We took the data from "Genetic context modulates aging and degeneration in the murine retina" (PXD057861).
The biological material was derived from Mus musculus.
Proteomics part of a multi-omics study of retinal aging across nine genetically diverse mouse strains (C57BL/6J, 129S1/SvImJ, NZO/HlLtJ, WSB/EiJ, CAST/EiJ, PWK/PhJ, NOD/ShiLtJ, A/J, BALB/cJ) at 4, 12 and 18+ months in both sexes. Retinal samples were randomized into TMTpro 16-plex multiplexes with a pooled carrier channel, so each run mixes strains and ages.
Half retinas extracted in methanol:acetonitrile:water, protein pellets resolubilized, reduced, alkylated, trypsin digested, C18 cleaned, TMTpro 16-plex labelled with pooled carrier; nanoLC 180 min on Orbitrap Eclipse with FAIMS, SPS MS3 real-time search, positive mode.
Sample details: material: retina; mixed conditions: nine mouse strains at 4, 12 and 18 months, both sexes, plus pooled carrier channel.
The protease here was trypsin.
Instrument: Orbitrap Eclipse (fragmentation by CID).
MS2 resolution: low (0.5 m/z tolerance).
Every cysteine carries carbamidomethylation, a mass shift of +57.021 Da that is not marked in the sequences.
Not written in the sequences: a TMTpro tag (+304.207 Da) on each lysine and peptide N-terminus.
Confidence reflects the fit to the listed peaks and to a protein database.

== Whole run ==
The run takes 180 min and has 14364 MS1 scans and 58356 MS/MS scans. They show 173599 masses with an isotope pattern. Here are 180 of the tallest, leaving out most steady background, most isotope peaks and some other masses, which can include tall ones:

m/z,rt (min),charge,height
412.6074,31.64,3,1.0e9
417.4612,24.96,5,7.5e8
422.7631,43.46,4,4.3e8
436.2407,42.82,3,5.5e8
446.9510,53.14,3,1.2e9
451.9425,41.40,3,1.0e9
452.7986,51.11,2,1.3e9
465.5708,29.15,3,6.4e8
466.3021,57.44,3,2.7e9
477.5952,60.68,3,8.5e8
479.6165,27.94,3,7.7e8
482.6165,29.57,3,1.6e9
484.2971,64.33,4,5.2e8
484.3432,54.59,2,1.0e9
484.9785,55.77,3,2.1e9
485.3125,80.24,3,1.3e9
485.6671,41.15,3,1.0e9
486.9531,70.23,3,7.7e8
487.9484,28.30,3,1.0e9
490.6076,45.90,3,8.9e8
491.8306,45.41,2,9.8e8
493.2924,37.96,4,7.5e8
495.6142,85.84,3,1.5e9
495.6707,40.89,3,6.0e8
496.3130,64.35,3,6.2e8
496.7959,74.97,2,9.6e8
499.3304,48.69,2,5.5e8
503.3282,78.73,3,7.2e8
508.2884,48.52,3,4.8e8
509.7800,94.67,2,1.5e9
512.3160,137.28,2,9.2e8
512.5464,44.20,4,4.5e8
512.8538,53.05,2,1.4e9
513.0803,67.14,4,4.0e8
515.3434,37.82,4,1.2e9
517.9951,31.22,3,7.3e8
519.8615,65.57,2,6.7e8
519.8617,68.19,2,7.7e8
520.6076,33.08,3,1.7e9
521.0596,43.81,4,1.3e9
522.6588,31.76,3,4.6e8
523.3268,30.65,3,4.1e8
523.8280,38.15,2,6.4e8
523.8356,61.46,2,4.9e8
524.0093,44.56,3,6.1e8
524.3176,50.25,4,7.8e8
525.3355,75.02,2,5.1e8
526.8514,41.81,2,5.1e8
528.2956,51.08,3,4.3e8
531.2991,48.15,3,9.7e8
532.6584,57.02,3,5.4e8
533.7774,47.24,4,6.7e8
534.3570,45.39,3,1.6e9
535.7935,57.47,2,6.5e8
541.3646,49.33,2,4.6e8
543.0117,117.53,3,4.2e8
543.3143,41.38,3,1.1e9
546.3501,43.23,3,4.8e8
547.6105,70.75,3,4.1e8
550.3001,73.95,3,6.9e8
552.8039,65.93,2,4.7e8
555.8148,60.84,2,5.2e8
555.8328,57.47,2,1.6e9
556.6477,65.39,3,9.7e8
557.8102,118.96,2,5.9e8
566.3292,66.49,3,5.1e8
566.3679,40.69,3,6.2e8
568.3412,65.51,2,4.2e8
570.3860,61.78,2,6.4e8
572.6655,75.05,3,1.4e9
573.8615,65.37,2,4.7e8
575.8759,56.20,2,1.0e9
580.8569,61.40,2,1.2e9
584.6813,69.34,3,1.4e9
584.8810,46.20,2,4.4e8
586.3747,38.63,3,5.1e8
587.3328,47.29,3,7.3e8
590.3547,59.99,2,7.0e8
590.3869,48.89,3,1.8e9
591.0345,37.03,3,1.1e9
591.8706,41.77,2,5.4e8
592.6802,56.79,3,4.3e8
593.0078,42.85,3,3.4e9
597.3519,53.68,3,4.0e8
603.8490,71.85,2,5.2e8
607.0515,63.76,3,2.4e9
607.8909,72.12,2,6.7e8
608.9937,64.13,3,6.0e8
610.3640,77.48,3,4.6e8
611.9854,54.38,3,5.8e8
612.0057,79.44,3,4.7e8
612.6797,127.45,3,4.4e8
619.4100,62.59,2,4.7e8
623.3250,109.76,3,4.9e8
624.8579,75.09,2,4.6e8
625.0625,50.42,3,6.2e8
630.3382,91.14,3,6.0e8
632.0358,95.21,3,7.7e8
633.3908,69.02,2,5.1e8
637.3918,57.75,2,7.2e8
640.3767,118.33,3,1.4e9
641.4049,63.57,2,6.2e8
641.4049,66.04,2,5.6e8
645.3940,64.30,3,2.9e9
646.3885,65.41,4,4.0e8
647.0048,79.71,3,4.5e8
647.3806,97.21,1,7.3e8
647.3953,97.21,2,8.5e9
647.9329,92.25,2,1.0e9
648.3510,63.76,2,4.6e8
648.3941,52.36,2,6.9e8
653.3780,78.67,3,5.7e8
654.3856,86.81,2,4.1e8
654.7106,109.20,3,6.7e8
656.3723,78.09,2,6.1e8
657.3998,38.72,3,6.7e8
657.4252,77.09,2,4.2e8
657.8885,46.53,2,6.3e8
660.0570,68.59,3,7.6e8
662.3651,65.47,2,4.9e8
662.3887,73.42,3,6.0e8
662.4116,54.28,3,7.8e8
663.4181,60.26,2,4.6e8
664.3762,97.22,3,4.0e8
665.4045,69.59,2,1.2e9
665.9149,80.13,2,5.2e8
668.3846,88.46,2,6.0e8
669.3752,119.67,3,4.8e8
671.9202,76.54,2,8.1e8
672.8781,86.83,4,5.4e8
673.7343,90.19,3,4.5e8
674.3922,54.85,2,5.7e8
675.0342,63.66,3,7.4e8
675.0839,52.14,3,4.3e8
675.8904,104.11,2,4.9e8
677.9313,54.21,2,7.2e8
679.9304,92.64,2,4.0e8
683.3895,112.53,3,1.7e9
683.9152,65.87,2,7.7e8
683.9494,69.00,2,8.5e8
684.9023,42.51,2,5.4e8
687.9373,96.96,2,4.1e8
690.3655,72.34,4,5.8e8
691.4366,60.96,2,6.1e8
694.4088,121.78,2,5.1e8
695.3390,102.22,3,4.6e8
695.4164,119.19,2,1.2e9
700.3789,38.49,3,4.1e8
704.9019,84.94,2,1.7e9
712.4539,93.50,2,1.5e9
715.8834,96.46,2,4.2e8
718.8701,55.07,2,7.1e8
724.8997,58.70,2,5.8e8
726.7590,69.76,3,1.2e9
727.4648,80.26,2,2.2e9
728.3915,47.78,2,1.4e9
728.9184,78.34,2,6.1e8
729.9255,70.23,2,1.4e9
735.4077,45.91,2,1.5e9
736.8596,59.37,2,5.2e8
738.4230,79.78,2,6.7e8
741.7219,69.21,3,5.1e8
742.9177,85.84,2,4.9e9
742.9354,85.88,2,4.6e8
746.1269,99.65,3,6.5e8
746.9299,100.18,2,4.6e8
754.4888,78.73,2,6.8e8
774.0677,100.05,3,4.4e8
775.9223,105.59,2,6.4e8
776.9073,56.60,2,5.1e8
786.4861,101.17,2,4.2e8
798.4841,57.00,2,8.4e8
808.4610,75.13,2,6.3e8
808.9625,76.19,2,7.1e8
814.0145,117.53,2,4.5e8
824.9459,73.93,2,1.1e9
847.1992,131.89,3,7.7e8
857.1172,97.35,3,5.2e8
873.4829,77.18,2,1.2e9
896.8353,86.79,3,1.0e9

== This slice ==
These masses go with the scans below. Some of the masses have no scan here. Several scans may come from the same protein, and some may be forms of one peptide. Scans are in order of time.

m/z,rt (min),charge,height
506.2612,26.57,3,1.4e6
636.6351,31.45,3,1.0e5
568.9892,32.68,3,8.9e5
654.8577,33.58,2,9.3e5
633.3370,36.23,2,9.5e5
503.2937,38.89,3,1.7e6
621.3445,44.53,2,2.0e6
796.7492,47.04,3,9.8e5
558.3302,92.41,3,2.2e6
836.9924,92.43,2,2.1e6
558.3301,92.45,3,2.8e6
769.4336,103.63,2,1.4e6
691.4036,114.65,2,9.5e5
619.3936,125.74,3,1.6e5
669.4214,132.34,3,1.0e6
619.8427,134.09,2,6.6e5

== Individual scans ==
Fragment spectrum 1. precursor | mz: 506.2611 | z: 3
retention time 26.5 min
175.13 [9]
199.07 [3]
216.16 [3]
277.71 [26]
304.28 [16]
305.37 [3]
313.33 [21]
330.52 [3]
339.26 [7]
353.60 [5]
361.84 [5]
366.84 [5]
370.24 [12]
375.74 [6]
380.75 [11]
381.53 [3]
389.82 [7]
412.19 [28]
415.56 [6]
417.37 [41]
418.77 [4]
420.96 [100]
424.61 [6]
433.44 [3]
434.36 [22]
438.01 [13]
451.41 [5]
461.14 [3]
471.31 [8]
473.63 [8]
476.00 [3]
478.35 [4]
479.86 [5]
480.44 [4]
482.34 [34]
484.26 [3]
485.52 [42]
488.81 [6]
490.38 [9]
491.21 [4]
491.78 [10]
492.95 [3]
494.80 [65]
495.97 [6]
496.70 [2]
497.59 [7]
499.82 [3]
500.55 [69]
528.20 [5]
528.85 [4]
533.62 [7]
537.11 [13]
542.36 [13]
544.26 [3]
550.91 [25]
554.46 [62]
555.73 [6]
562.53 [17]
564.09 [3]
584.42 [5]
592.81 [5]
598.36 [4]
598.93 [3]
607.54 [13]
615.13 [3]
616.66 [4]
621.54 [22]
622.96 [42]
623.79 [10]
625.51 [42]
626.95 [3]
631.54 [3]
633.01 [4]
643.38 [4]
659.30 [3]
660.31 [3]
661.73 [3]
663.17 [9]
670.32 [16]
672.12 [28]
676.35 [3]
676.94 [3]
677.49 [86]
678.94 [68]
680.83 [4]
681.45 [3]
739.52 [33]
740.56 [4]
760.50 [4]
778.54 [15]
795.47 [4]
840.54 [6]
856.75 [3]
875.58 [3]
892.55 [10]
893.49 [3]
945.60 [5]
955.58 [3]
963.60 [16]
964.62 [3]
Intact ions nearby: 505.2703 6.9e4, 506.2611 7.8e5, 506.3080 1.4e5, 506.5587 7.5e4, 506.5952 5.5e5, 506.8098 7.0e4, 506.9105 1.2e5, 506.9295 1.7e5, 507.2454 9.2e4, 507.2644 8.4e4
Match: EQDTNAHLER
Estimated probability: 99%
Next best: n/a
Peak assignments: 420.96 (y7^2), 677.49 (b3), 500.55 (precursor-H2O^3), 554.46 (y4), 625.51 (y5), 417.37 (y3), 482.34 (b6^2), 739.52 (y6), 672.12 (b9^2), 277.71 (y4^2), 550.91 (b7^2), 434.36 (b1), 313.33 (y5^2), 562.53 (b2), 304.28 (y2), 963.60 (b6), 778.54 (b4), 607.54 (b8^2), 438.01 (b5-H2O^2), 370.24 (y6^2), 892.55 (b5), 663.17 (b9-H2O^2), 175.13 (y1), 840.54 (y7), 740.56 (y6+i), 478.35 (y8^2), 760.50 (b4-H2O), 955.58 (y8), 964.62 (b6+i), 893.49 (b5+i)

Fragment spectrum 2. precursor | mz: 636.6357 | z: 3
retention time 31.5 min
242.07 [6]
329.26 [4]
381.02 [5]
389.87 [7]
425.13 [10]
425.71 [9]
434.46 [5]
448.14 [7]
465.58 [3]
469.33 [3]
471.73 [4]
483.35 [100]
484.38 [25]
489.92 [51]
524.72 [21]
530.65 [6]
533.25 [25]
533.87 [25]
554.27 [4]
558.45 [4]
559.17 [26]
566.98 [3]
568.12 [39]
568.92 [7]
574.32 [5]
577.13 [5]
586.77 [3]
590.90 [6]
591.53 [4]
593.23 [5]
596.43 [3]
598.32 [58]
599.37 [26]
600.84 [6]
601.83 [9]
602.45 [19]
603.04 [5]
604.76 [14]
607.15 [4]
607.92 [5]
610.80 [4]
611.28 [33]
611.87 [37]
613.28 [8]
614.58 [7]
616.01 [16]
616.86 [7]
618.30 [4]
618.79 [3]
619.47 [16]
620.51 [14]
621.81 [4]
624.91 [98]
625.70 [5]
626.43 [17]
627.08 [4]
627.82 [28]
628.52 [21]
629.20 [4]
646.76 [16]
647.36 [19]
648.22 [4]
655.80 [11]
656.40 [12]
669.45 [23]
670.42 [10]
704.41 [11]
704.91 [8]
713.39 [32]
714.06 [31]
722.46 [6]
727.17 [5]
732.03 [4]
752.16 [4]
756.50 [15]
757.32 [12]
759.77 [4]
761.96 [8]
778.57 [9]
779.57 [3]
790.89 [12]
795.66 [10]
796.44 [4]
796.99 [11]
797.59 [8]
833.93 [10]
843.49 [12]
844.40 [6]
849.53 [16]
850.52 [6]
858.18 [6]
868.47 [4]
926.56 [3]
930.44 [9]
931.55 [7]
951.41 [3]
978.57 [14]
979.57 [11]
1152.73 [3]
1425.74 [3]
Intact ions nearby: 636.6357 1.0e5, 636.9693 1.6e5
Match: EAGSEAESSSADPGPGR
Estimated probability: 99%
Next best: n/a
Peak assignments: 483.35 (y5), 598.32 (y6), 489.92 (b7^2), 568.12 (b9-H2O^2), 611.28 (b10-H2O^2), 713.39 (b12^2), 599.37 (y6+i), 484.38 (y5+i), 533.25 (b8^2), 669.45 (y7), 849.53 (b6), 756.50 (y8), 978.57 (b7), 843.49 (y9), 704.41 (b12-H2O^2), 655.80 (b11^2), 979.57 (b7+i), 670.42 (y7+i), 778.57 (b5), 930.44 (y10), 761.96 (b13^2), 844.40 (y9+i), 850.52 (b6+i), 434.46 (b1), 329.26 (y3), 1425.74 (b12), 779.57 (b5+i), 1152.73 (b9)

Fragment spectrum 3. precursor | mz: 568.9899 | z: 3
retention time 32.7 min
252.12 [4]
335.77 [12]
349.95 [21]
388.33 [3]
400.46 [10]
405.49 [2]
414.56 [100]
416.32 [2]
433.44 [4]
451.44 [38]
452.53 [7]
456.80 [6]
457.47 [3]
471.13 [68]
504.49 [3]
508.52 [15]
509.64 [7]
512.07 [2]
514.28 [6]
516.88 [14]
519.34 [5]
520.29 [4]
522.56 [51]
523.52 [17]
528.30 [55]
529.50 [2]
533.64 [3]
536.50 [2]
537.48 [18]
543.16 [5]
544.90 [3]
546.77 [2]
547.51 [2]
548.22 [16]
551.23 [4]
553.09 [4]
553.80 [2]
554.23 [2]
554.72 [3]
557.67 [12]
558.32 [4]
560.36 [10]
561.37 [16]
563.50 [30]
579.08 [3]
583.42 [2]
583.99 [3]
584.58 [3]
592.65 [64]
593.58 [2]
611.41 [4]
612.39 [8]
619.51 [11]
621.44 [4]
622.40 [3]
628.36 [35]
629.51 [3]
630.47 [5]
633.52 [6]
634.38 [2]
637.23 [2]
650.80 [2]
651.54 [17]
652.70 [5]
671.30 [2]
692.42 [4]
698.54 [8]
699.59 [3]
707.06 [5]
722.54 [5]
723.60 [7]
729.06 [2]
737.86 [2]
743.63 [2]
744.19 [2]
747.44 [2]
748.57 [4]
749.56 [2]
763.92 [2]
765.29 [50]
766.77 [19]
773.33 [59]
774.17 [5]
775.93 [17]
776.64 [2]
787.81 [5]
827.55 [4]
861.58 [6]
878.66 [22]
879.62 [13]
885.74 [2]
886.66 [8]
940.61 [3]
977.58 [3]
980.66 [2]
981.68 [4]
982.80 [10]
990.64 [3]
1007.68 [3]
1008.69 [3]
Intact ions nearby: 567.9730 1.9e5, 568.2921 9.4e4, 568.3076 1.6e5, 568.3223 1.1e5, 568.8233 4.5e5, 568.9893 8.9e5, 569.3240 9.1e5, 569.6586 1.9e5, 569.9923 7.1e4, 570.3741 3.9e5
Match: QQHELNEAK
Estimated probability: 99%
Next best: n/a
Peak assignments: 414.56 (b4^2), 471.13 (b5^2), 592.65 (b7^2), 522.56 (y2), 451.44 (y1), 878.66 (y5), 349.95 (b3^2), 651.54 (y3), 523.52 (y2+i), 561.37 (b2), 879.62 (y5+i), 698.54 (b3), 452.53 (y1+i), 633.52 (y3-H2O), 652.70 (y3+i), 827.55 (b4), 940.61 (b5), 699.59 (b3+i), 1007.68 (y6), 634.38 (y3-H2O+i)

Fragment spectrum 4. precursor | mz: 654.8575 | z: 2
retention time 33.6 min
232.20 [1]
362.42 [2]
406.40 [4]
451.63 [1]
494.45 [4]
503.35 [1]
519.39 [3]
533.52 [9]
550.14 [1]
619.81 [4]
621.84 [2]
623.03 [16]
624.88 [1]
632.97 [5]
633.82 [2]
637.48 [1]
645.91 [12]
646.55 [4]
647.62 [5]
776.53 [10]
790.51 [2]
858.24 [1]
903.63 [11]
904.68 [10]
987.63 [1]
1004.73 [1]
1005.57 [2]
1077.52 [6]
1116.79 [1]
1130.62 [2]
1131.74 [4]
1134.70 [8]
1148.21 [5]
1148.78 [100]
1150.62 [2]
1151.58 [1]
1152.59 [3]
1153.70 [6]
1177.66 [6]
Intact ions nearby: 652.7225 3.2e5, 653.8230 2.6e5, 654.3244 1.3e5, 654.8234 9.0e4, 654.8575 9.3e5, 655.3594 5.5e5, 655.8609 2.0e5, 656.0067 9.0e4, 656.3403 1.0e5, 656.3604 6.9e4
Match: TLQEQTER
Estimated probability: 99%
Next best: n/a
Peak assignments: 645.91 (precursor-H2O^2), 903.63 (y7), 776.53 (b4), 533.52 (y4), 1134.70 (b7), 647.62 (b3), 406.40 (b1), 519.39 (b2), 1005.57 (b6), 790.51 (y6)

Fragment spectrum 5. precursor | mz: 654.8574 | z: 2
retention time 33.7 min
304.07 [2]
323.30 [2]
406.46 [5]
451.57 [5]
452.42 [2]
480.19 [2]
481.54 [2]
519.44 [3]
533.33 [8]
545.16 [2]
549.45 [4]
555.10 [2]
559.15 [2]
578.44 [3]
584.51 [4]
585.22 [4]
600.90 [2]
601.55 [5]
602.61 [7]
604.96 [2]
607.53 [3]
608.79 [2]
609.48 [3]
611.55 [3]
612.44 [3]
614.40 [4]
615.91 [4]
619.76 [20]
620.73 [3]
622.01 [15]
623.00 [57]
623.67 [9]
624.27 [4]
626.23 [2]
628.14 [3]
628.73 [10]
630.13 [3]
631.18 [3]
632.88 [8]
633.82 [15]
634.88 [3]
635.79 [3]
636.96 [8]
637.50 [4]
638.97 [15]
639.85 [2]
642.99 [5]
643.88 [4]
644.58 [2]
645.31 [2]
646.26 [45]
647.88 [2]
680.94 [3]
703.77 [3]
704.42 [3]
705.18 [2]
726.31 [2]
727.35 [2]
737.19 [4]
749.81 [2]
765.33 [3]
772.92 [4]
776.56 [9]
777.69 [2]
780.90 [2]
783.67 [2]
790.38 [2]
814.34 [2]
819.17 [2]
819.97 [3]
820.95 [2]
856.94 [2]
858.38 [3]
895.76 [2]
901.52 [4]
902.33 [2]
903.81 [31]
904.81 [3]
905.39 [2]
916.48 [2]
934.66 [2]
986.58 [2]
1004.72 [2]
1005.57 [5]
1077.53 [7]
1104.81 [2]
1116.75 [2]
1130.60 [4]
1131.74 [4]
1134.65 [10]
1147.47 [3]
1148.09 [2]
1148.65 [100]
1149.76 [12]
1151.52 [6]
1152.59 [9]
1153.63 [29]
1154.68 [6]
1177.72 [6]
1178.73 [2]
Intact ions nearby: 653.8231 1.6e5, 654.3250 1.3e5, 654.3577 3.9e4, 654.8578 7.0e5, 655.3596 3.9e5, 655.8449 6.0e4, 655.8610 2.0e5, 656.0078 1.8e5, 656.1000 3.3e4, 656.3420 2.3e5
Same precursor as scan 4 and at about the same time. Shared peaks include that scan's b1, b2, b4, b6, b7, y4, y6 and y7.
Match: TLQEQTER
Estimated probability: 95%
Next best: n/a
Peak assignments: 646.26 (precursor-H2O^2), 903.81 (y7), 1134.65 (b7), 776.56 (b4), 533.33 (y4), 1005.57 (b6), 406.46 (b1), 519.44 (b2), 904.81 (y7+i), 790.38 (y6), 777.69 (b4+i), 645.31 (y5-NH3)

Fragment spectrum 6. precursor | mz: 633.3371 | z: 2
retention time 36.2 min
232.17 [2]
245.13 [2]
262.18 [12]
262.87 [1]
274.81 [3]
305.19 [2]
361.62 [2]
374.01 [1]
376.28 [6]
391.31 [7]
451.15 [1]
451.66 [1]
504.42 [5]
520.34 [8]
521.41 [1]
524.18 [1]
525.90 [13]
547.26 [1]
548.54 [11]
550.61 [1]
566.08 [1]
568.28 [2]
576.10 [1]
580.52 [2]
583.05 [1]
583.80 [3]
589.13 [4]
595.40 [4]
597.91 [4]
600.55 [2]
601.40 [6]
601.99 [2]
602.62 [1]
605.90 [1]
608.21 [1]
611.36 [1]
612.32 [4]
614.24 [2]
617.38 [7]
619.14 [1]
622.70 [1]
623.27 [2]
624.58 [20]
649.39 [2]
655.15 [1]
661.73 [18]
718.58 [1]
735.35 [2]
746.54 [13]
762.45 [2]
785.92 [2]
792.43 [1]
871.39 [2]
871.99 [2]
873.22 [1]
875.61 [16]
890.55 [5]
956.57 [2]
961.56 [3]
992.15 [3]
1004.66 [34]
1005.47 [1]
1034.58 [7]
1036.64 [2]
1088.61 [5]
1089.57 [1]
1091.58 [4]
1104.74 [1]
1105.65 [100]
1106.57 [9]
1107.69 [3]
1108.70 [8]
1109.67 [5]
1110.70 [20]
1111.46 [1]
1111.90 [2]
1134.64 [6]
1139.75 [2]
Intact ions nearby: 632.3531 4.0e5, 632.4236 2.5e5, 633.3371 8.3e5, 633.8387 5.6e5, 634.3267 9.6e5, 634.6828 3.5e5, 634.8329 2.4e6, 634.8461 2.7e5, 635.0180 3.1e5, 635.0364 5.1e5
Match: AQLEEESR
Estimated probability: 99%
Next best: n/a
Peak assignments: 1004.66 (b6), 624.58 (precursor-H2O^2), 875.61 (b5), 746.54 (b4), 262.18 (y2), 520.34 (y4), 391.31 (y3), 617.38 (b3), 376.28 (b1), 890.55 (y7), 504.42 (b2), 1091.58 (b7), 600.55 (b3-NH3), 245.13 (y2-NH3), 762.45 (y6), 1005.47 (b6+i), 521.41 (y4+i)

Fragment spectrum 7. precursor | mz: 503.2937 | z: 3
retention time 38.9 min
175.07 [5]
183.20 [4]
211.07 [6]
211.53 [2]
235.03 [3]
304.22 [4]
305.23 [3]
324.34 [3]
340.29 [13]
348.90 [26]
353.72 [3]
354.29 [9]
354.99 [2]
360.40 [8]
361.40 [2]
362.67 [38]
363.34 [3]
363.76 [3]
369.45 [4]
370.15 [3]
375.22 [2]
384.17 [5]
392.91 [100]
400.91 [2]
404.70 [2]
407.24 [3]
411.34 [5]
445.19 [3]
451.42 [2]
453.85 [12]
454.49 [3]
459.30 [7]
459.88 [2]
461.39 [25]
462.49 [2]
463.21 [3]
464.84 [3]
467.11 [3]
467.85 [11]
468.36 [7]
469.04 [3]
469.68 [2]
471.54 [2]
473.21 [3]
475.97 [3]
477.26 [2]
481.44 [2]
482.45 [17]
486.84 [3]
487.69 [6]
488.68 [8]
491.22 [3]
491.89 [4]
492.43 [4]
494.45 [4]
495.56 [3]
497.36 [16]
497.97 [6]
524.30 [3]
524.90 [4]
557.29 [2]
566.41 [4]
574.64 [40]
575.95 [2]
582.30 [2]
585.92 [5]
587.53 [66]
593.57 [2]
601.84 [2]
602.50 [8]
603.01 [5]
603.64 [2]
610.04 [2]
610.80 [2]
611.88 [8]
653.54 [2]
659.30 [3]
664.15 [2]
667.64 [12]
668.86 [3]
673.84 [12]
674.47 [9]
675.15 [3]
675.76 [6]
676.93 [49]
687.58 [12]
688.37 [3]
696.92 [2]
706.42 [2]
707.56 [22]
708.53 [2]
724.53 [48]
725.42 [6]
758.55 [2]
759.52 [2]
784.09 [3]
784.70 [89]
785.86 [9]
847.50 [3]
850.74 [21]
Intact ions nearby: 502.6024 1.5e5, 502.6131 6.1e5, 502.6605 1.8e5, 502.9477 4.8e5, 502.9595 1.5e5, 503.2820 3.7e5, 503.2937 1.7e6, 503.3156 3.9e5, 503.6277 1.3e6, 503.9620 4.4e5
Match: PANHPLLTGQR
Estimated probability: 99%
Next best: n/a
Peak assignments: 392.91 (y7^2), 784.70 (y7), 587.53 (b3), 724.53 (b4), 574.64 (y5), 362.67 (b4^2), 461.39 (y4), 707.56 (b4-NH3), 687.58 (y6), 667.64 (b10^2), 467.85 (b6^2), 785.86 (y7+i), 360.40 (y3), 725.42 (b4+i), 361.40 (y3+i), 708.53 (b4-NH3+i), 462.49 (y4+i)

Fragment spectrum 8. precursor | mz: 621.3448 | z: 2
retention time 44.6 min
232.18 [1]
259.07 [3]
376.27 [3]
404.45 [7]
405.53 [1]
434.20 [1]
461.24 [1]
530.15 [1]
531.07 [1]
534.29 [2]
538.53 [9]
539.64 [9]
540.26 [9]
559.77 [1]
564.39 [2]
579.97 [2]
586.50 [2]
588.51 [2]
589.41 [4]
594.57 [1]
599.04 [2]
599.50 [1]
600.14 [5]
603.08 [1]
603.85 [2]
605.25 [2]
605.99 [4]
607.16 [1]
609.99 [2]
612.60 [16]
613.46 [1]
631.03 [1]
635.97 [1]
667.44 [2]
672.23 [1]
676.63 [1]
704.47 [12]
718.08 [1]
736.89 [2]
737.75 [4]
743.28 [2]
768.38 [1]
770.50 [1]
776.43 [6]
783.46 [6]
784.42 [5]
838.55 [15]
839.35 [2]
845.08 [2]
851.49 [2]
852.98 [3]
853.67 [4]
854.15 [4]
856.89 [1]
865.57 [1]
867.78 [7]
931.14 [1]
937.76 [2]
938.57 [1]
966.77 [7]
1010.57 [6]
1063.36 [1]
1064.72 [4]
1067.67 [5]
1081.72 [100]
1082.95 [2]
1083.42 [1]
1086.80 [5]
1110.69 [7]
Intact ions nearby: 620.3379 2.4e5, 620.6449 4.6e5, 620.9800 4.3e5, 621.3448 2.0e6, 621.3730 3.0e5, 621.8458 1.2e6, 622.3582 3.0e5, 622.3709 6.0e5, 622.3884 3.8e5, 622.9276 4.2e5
Match: VGNEYVTR
Estimated probability: 99%
Next best: n/a
Peak assignments: 612.60 (precursor-H2O^2), 838.55 (y7), 704.47 (b4), 538.53 (y4), 867.78 (b5), 966.77 (b6), 404.45 (b1), 1067.67 (b7), 405.53 (b1+i)

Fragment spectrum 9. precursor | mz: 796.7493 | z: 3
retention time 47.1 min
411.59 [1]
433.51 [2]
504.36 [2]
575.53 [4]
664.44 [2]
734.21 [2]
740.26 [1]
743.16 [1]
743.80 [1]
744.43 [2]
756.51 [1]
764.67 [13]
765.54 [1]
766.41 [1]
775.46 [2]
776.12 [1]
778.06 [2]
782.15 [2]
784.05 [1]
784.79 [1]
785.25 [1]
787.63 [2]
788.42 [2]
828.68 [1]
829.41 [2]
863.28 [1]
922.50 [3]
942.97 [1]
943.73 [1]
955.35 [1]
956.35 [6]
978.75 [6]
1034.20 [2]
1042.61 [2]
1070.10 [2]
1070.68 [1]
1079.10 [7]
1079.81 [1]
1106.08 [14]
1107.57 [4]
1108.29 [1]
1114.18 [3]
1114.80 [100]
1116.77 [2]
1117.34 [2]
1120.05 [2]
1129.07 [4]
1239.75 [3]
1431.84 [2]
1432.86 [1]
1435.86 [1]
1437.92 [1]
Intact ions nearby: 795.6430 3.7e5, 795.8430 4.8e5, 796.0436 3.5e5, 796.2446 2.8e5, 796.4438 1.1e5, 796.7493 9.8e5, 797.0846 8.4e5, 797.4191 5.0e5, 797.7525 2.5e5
Match: QACEESTEAQETLKR
Estimated probability: 90%
Next best: n/a
Peak assignments: 978.75 (y14^2), 575.53 (y7^2), 1107.57 (b14^2), 922.50 (b5), 1239.75 (b8), 734.21 (y10^2), 433.51 (b1), 504.36 (b2)

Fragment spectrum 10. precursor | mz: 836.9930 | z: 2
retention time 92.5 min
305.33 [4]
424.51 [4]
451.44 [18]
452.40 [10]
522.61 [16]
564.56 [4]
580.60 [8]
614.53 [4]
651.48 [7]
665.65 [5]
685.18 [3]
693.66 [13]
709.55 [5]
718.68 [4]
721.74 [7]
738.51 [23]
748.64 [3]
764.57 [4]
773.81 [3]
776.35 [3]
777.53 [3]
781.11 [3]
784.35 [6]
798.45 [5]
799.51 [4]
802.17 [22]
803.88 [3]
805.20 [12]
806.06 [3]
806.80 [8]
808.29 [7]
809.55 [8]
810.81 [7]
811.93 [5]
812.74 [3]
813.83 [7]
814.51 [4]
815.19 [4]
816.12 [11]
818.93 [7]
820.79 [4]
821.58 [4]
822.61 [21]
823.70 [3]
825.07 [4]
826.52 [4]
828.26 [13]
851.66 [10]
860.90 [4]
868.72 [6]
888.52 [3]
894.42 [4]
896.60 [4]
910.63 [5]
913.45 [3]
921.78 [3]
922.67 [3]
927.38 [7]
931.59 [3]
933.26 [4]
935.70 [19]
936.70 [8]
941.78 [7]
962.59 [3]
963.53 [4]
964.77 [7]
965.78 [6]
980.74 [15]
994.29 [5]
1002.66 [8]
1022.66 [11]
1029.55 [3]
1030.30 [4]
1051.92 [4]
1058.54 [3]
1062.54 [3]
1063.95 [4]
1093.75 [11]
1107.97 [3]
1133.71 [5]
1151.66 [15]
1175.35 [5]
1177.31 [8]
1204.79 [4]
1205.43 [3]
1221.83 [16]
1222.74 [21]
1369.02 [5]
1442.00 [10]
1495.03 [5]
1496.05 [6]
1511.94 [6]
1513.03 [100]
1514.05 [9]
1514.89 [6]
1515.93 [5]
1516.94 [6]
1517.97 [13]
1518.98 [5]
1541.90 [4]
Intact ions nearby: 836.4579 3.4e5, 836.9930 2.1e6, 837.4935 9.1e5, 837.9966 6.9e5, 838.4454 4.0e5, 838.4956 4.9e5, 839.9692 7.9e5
Match: FQLELSEAK
Estimated probability: 99%
Next best: n/a
Peak assignments: 738.51 (y4), 822.61 (b4), 1222.74 (b8), 935.70 (b5), 451.44 (y1), 522.61 (y2), 1221.83 (y8), 980.74 (y6), 1151.66 (b7), 693.66 (b3), 828.26 (precursor-H2O^2), 1093.75 (y7), 1022.66 (b6), 452.40 (b1), 851.66 (y5), 936.70 (b5+i), 580.60 (b2), 651.48 (y3), 1133.71 (b7-H2O), 823.70 (b4+i), 962.59 (y6-H2O)

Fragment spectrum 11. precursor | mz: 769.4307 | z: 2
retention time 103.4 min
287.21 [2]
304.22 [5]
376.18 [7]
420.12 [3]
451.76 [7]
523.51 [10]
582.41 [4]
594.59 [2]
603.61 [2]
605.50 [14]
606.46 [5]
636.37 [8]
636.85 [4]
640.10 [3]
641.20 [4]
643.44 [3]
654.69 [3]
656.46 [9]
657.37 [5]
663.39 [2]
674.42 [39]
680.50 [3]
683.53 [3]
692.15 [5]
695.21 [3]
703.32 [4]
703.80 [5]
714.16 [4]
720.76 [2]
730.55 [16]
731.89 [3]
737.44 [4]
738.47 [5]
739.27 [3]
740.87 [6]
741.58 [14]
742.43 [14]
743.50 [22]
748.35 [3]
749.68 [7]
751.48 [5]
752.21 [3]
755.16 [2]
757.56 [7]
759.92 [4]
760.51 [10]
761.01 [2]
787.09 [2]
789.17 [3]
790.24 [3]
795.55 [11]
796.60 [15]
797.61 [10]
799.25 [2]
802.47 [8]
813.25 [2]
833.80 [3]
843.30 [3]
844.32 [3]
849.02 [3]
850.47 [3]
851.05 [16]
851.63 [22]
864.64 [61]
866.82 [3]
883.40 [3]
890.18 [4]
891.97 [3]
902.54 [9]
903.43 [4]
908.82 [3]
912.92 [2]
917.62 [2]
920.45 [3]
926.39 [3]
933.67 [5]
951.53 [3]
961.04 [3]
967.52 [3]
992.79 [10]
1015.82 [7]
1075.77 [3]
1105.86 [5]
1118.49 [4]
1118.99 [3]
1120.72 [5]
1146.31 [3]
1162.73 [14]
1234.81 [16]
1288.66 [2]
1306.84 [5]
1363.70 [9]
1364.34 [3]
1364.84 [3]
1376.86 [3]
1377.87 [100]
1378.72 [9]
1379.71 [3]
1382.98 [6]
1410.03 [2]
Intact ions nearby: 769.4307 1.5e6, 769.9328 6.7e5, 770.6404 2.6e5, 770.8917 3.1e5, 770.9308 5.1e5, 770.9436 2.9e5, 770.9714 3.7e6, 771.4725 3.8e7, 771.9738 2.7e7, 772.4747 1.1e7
Match: AFILDQLEER
Estimated probability: 99%
Next best: n/a
Peak assignments: 864.64 (b5), 674.42 (y5), 1234.81 (b8), 1162.73 (y9), 523.51 (b2), 760.51 (precursor-H2O^2), 992.79 (b6), 656.46 (y5-H2O), 902.54 (y7), 636.37 (b3), 749.68 (b4), 1105.86 (b7), 304.22 (y2), 903.43 (y7+i), 287.21 (y2-NH3)

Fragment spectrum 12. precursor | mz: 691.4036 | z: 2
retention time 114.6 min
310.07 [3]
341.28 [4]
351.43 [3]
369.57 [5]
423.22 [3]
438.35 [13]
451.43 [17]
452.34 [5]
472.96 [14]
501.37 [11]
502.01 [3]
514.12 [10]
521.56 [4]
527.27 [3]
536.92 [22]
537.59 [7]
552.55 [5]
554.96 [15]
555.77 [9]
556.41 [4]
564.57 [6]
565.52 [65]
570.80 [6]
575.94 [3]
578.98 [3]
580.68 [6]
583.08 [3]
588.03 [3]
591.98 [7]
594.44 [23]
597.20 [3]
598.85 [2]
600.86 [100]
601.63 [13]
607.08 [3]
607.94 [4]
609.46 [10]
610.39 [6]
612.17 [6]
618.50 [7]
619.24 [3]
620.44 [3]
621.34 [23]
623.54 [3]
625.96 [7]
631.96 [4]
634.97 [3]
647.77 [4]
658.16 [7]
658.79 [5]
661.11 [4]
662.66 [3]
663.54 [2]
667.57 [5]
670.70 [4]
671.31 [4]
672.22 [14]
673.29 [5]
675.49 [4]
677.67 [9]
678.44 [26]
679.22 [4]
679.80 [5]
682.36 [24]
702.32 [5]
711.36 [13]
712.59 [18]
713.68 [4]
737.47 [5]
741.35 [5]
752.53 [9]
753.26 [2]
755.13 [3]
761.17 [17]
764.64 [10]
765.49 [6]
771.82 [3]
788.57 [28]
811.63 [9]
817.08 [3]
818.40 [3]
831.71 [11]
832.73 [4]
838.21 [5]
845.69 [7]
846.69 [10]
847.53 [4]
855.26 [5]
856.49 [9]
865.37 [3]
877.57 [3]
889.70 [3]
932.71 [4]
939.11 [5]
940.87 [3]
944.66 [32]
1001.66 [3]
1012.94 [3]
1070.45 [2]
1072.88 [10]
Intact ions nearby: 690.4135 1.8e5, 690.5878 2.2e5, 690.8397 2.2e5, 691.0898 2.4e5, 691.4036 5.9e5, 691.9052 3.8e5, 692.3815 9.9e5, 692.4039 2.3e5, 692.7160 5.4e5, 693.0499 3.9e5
Match: SIIGIGVGAGAY
Estimated probability: 99%
Next best: n/a
Peak assignments: 944.66 (b7), 788.57 (b5), 682.36 (precursor-H2O^2), 594.44 (y7), 438.35 (y5), 1072.88 (b9), 764.64 (y9), 618.50 (b3), 845.69 (b6), 765.49 (y9+i), 675.49 (b4), 1001.66 (b8), 877.57 (y10)

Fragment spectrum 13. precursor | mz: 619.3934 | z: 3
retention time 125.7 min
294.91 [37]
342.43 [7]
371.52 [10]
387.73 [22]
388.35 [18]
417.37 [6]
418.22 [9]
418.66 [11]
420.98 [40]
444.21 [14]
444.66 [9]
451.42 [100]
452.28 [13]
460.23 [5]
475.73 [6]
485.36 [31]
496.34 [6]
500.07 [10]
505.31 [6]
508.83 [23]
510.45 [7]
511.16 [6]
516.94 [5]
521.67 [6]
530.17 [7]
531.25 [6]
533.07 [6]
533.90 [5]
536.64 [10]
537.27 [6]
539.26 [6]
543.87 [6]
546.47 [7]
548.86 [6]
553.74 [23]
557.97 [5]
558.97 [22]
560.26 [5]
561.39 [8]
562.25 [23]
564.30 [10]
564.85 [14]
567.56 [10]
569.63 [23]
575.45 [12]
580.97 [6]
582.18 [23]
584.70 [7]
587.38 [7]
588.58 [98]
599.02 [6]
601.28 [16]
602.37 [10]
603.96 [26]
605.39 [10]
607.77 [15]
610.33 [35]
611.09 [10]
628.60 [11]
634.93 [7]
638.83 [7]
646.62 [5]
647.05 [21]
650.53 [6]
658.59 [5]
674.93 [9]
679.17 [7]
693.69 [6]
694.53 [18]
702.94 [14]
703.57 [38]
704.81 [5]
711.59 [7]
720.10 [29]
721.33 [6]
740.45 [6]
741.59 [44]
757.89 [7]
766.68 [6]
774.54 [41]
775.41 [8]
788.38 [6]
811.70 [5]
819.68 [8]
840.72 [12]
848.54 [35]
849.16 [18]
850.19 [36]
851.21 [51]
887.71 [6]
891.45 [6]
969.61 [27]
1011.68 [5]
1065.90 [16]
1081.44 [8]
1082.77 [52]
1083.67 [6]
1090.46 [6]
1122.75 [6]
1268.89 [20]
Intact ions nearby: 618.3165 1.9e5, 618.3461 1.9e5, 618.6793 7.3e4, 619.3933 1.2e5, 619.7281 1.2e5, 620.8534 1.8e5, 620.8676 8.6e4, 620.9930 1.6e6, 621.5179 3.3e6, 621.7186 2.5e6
Match: IPLLVELWHK
Estimated probability: 99%
Next best: n/a
Peak assignments: 451.42 (y1), 588.58 (y2), 1082.77 (b7), 741.59 (b4), 774.54 (y3), 420.98 (b5^2), 703.57 (b9^2), 294.91 (y2^2), 485.36 (b6^2), 720.10 (y9^2), 969.61 (b6), 508.83 (y5^2), 1268.89 (b8), 694.53 (b9-H2O^2), 452.28 (y1+i), 840.72 (b5), 628.60 (b3), 371.52 (b4^2), 418.22 (b1), 775.41 (y3+i), 634.93 (b8^2), 1083.67 (b7+i), 887.71 (y4)

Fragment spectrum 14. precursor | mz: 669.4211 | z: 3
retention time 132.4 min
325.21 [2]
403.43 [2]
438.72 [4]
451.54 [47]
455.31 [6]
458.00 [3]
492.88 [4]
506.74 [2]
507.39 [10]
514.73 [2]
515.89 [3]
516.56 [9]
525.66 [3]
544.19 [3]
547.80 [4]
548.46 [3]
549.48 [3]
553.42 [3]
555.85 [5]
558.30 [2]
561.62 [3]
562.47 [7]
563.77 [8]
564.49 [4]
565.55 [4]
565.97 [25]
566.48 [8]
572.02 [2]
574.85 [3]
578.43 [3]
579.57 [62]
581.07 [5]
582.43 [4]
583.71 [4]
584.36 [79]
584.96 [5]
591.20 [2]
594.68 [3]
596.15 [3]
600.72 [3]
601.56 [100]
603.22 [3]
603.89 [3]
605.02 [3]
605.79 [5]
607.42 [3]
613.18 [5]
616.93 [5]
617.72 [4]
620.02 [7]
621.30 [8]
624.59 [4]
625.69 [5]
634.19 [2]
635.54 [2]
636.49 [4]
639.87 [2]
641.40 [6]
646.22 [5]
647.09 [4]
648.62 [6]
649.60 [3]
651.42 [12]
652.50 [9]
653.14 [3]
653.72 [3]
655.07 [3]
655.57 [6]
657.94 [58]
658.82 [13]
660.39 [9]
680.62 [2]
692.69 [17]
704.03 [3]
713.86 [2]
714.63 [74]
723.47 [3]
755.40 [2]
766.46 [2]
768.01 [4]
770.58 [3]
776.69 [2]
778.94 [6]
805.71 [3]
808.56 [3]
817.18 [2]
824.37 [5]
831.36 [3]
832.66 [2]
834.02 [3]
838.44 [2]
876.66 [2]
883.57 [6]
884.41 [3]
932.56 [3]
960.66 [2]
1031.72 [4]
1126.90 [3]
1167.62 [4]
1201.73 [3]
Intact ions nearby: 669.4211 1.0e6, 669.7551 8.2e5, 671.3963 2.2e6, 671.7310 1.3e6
Match: GLLNETVVALLQK
Estimated probability: 90%
Next best: n/a
Peak assignments: 601.56 (b9^2), 714.63 (b11^2), 579.57 (y2), 657.94 (b10^2), 451.54 (y1), 565.97 (b8^2), 692.69 (y3), 507.39 (b7-H2O^2), 516.56 (b7^2), 1031.72 (b7), 805.71 (y4), 876.66 (y5)

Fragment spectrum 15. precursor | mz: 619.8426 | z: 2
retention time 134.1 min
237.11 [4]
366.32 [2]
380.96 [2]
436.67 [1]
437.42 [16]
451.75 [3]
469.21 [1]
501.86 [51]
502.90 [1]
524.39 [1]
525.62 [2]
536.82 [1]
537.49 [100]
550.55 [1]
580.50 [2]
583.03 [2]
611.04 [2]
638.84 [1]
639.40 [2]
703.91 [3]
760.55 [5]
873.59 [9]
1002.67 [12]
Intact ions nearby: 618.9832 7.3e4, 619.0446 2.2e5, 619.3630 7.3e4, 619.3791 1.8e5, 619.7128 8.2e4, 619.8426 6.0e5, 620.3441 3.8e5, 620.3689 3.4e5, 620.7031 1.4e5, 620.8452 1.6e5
Match: MNPLLEAF
Estimated probability: 90%
Next best: n/a
Peak assignments: 1002.67 (b6), 873.59 (b5), 760.55 (b4), 237.11 (y2), 611.04 (precursor-H2O^2), 366.32 (y3)

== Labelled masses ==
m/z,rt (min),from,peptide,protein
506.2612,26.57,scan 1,EQDTNAHLER,Myh15
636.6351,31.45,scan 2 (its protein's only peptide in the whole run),EAGSEAESSSADPGPGR,Rrp1 (rests on one peptide)
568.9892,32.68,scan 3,QQHELNEAK,Myh15
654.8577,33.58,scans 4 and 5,TLQEQTER,Myh15
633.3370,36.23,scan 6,AQLEEESR,Myh15
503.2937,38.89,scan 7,PANHPLLTGQR,Atp6v1a
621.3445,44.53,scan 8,VGNEYVTR,Myh15
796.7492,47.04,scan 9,QACEESTEAQETLKR,Myh15
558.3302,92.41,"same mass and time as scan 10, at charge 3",FQLELSEAK,Myh15
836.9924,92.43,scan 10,FQLELSEAK,Myh15
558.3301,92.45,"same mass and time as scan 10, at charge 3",FQLELSEAK,Myh15
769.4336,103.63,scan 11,AFILDQLEER,Myh15
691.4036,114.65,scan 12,SIIGIGVGAGAY,Ndrg3
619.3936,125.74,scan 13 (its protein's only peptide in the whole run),IPLLVELWHK,Cep120 (rests on one peptide)
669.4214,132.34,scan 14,GLLNETVVALLQK,Myh15
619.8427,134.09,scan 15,MNPLLEAF,Myh15

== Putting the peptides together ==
- Scans 1, 3, 4, 5, 6, 8, 9, 10, 11, 14 and 15: 10 peptides of Myosin, heavy chain 15 (Myh15, E9Q264). These scans cover residues 215-222, 397-404, 590-602, 758-767, 1308-1315, 1477-1491, 1552-1560, 1681-1688, 1763-1772 and 1890-1898 of its 1925 residues.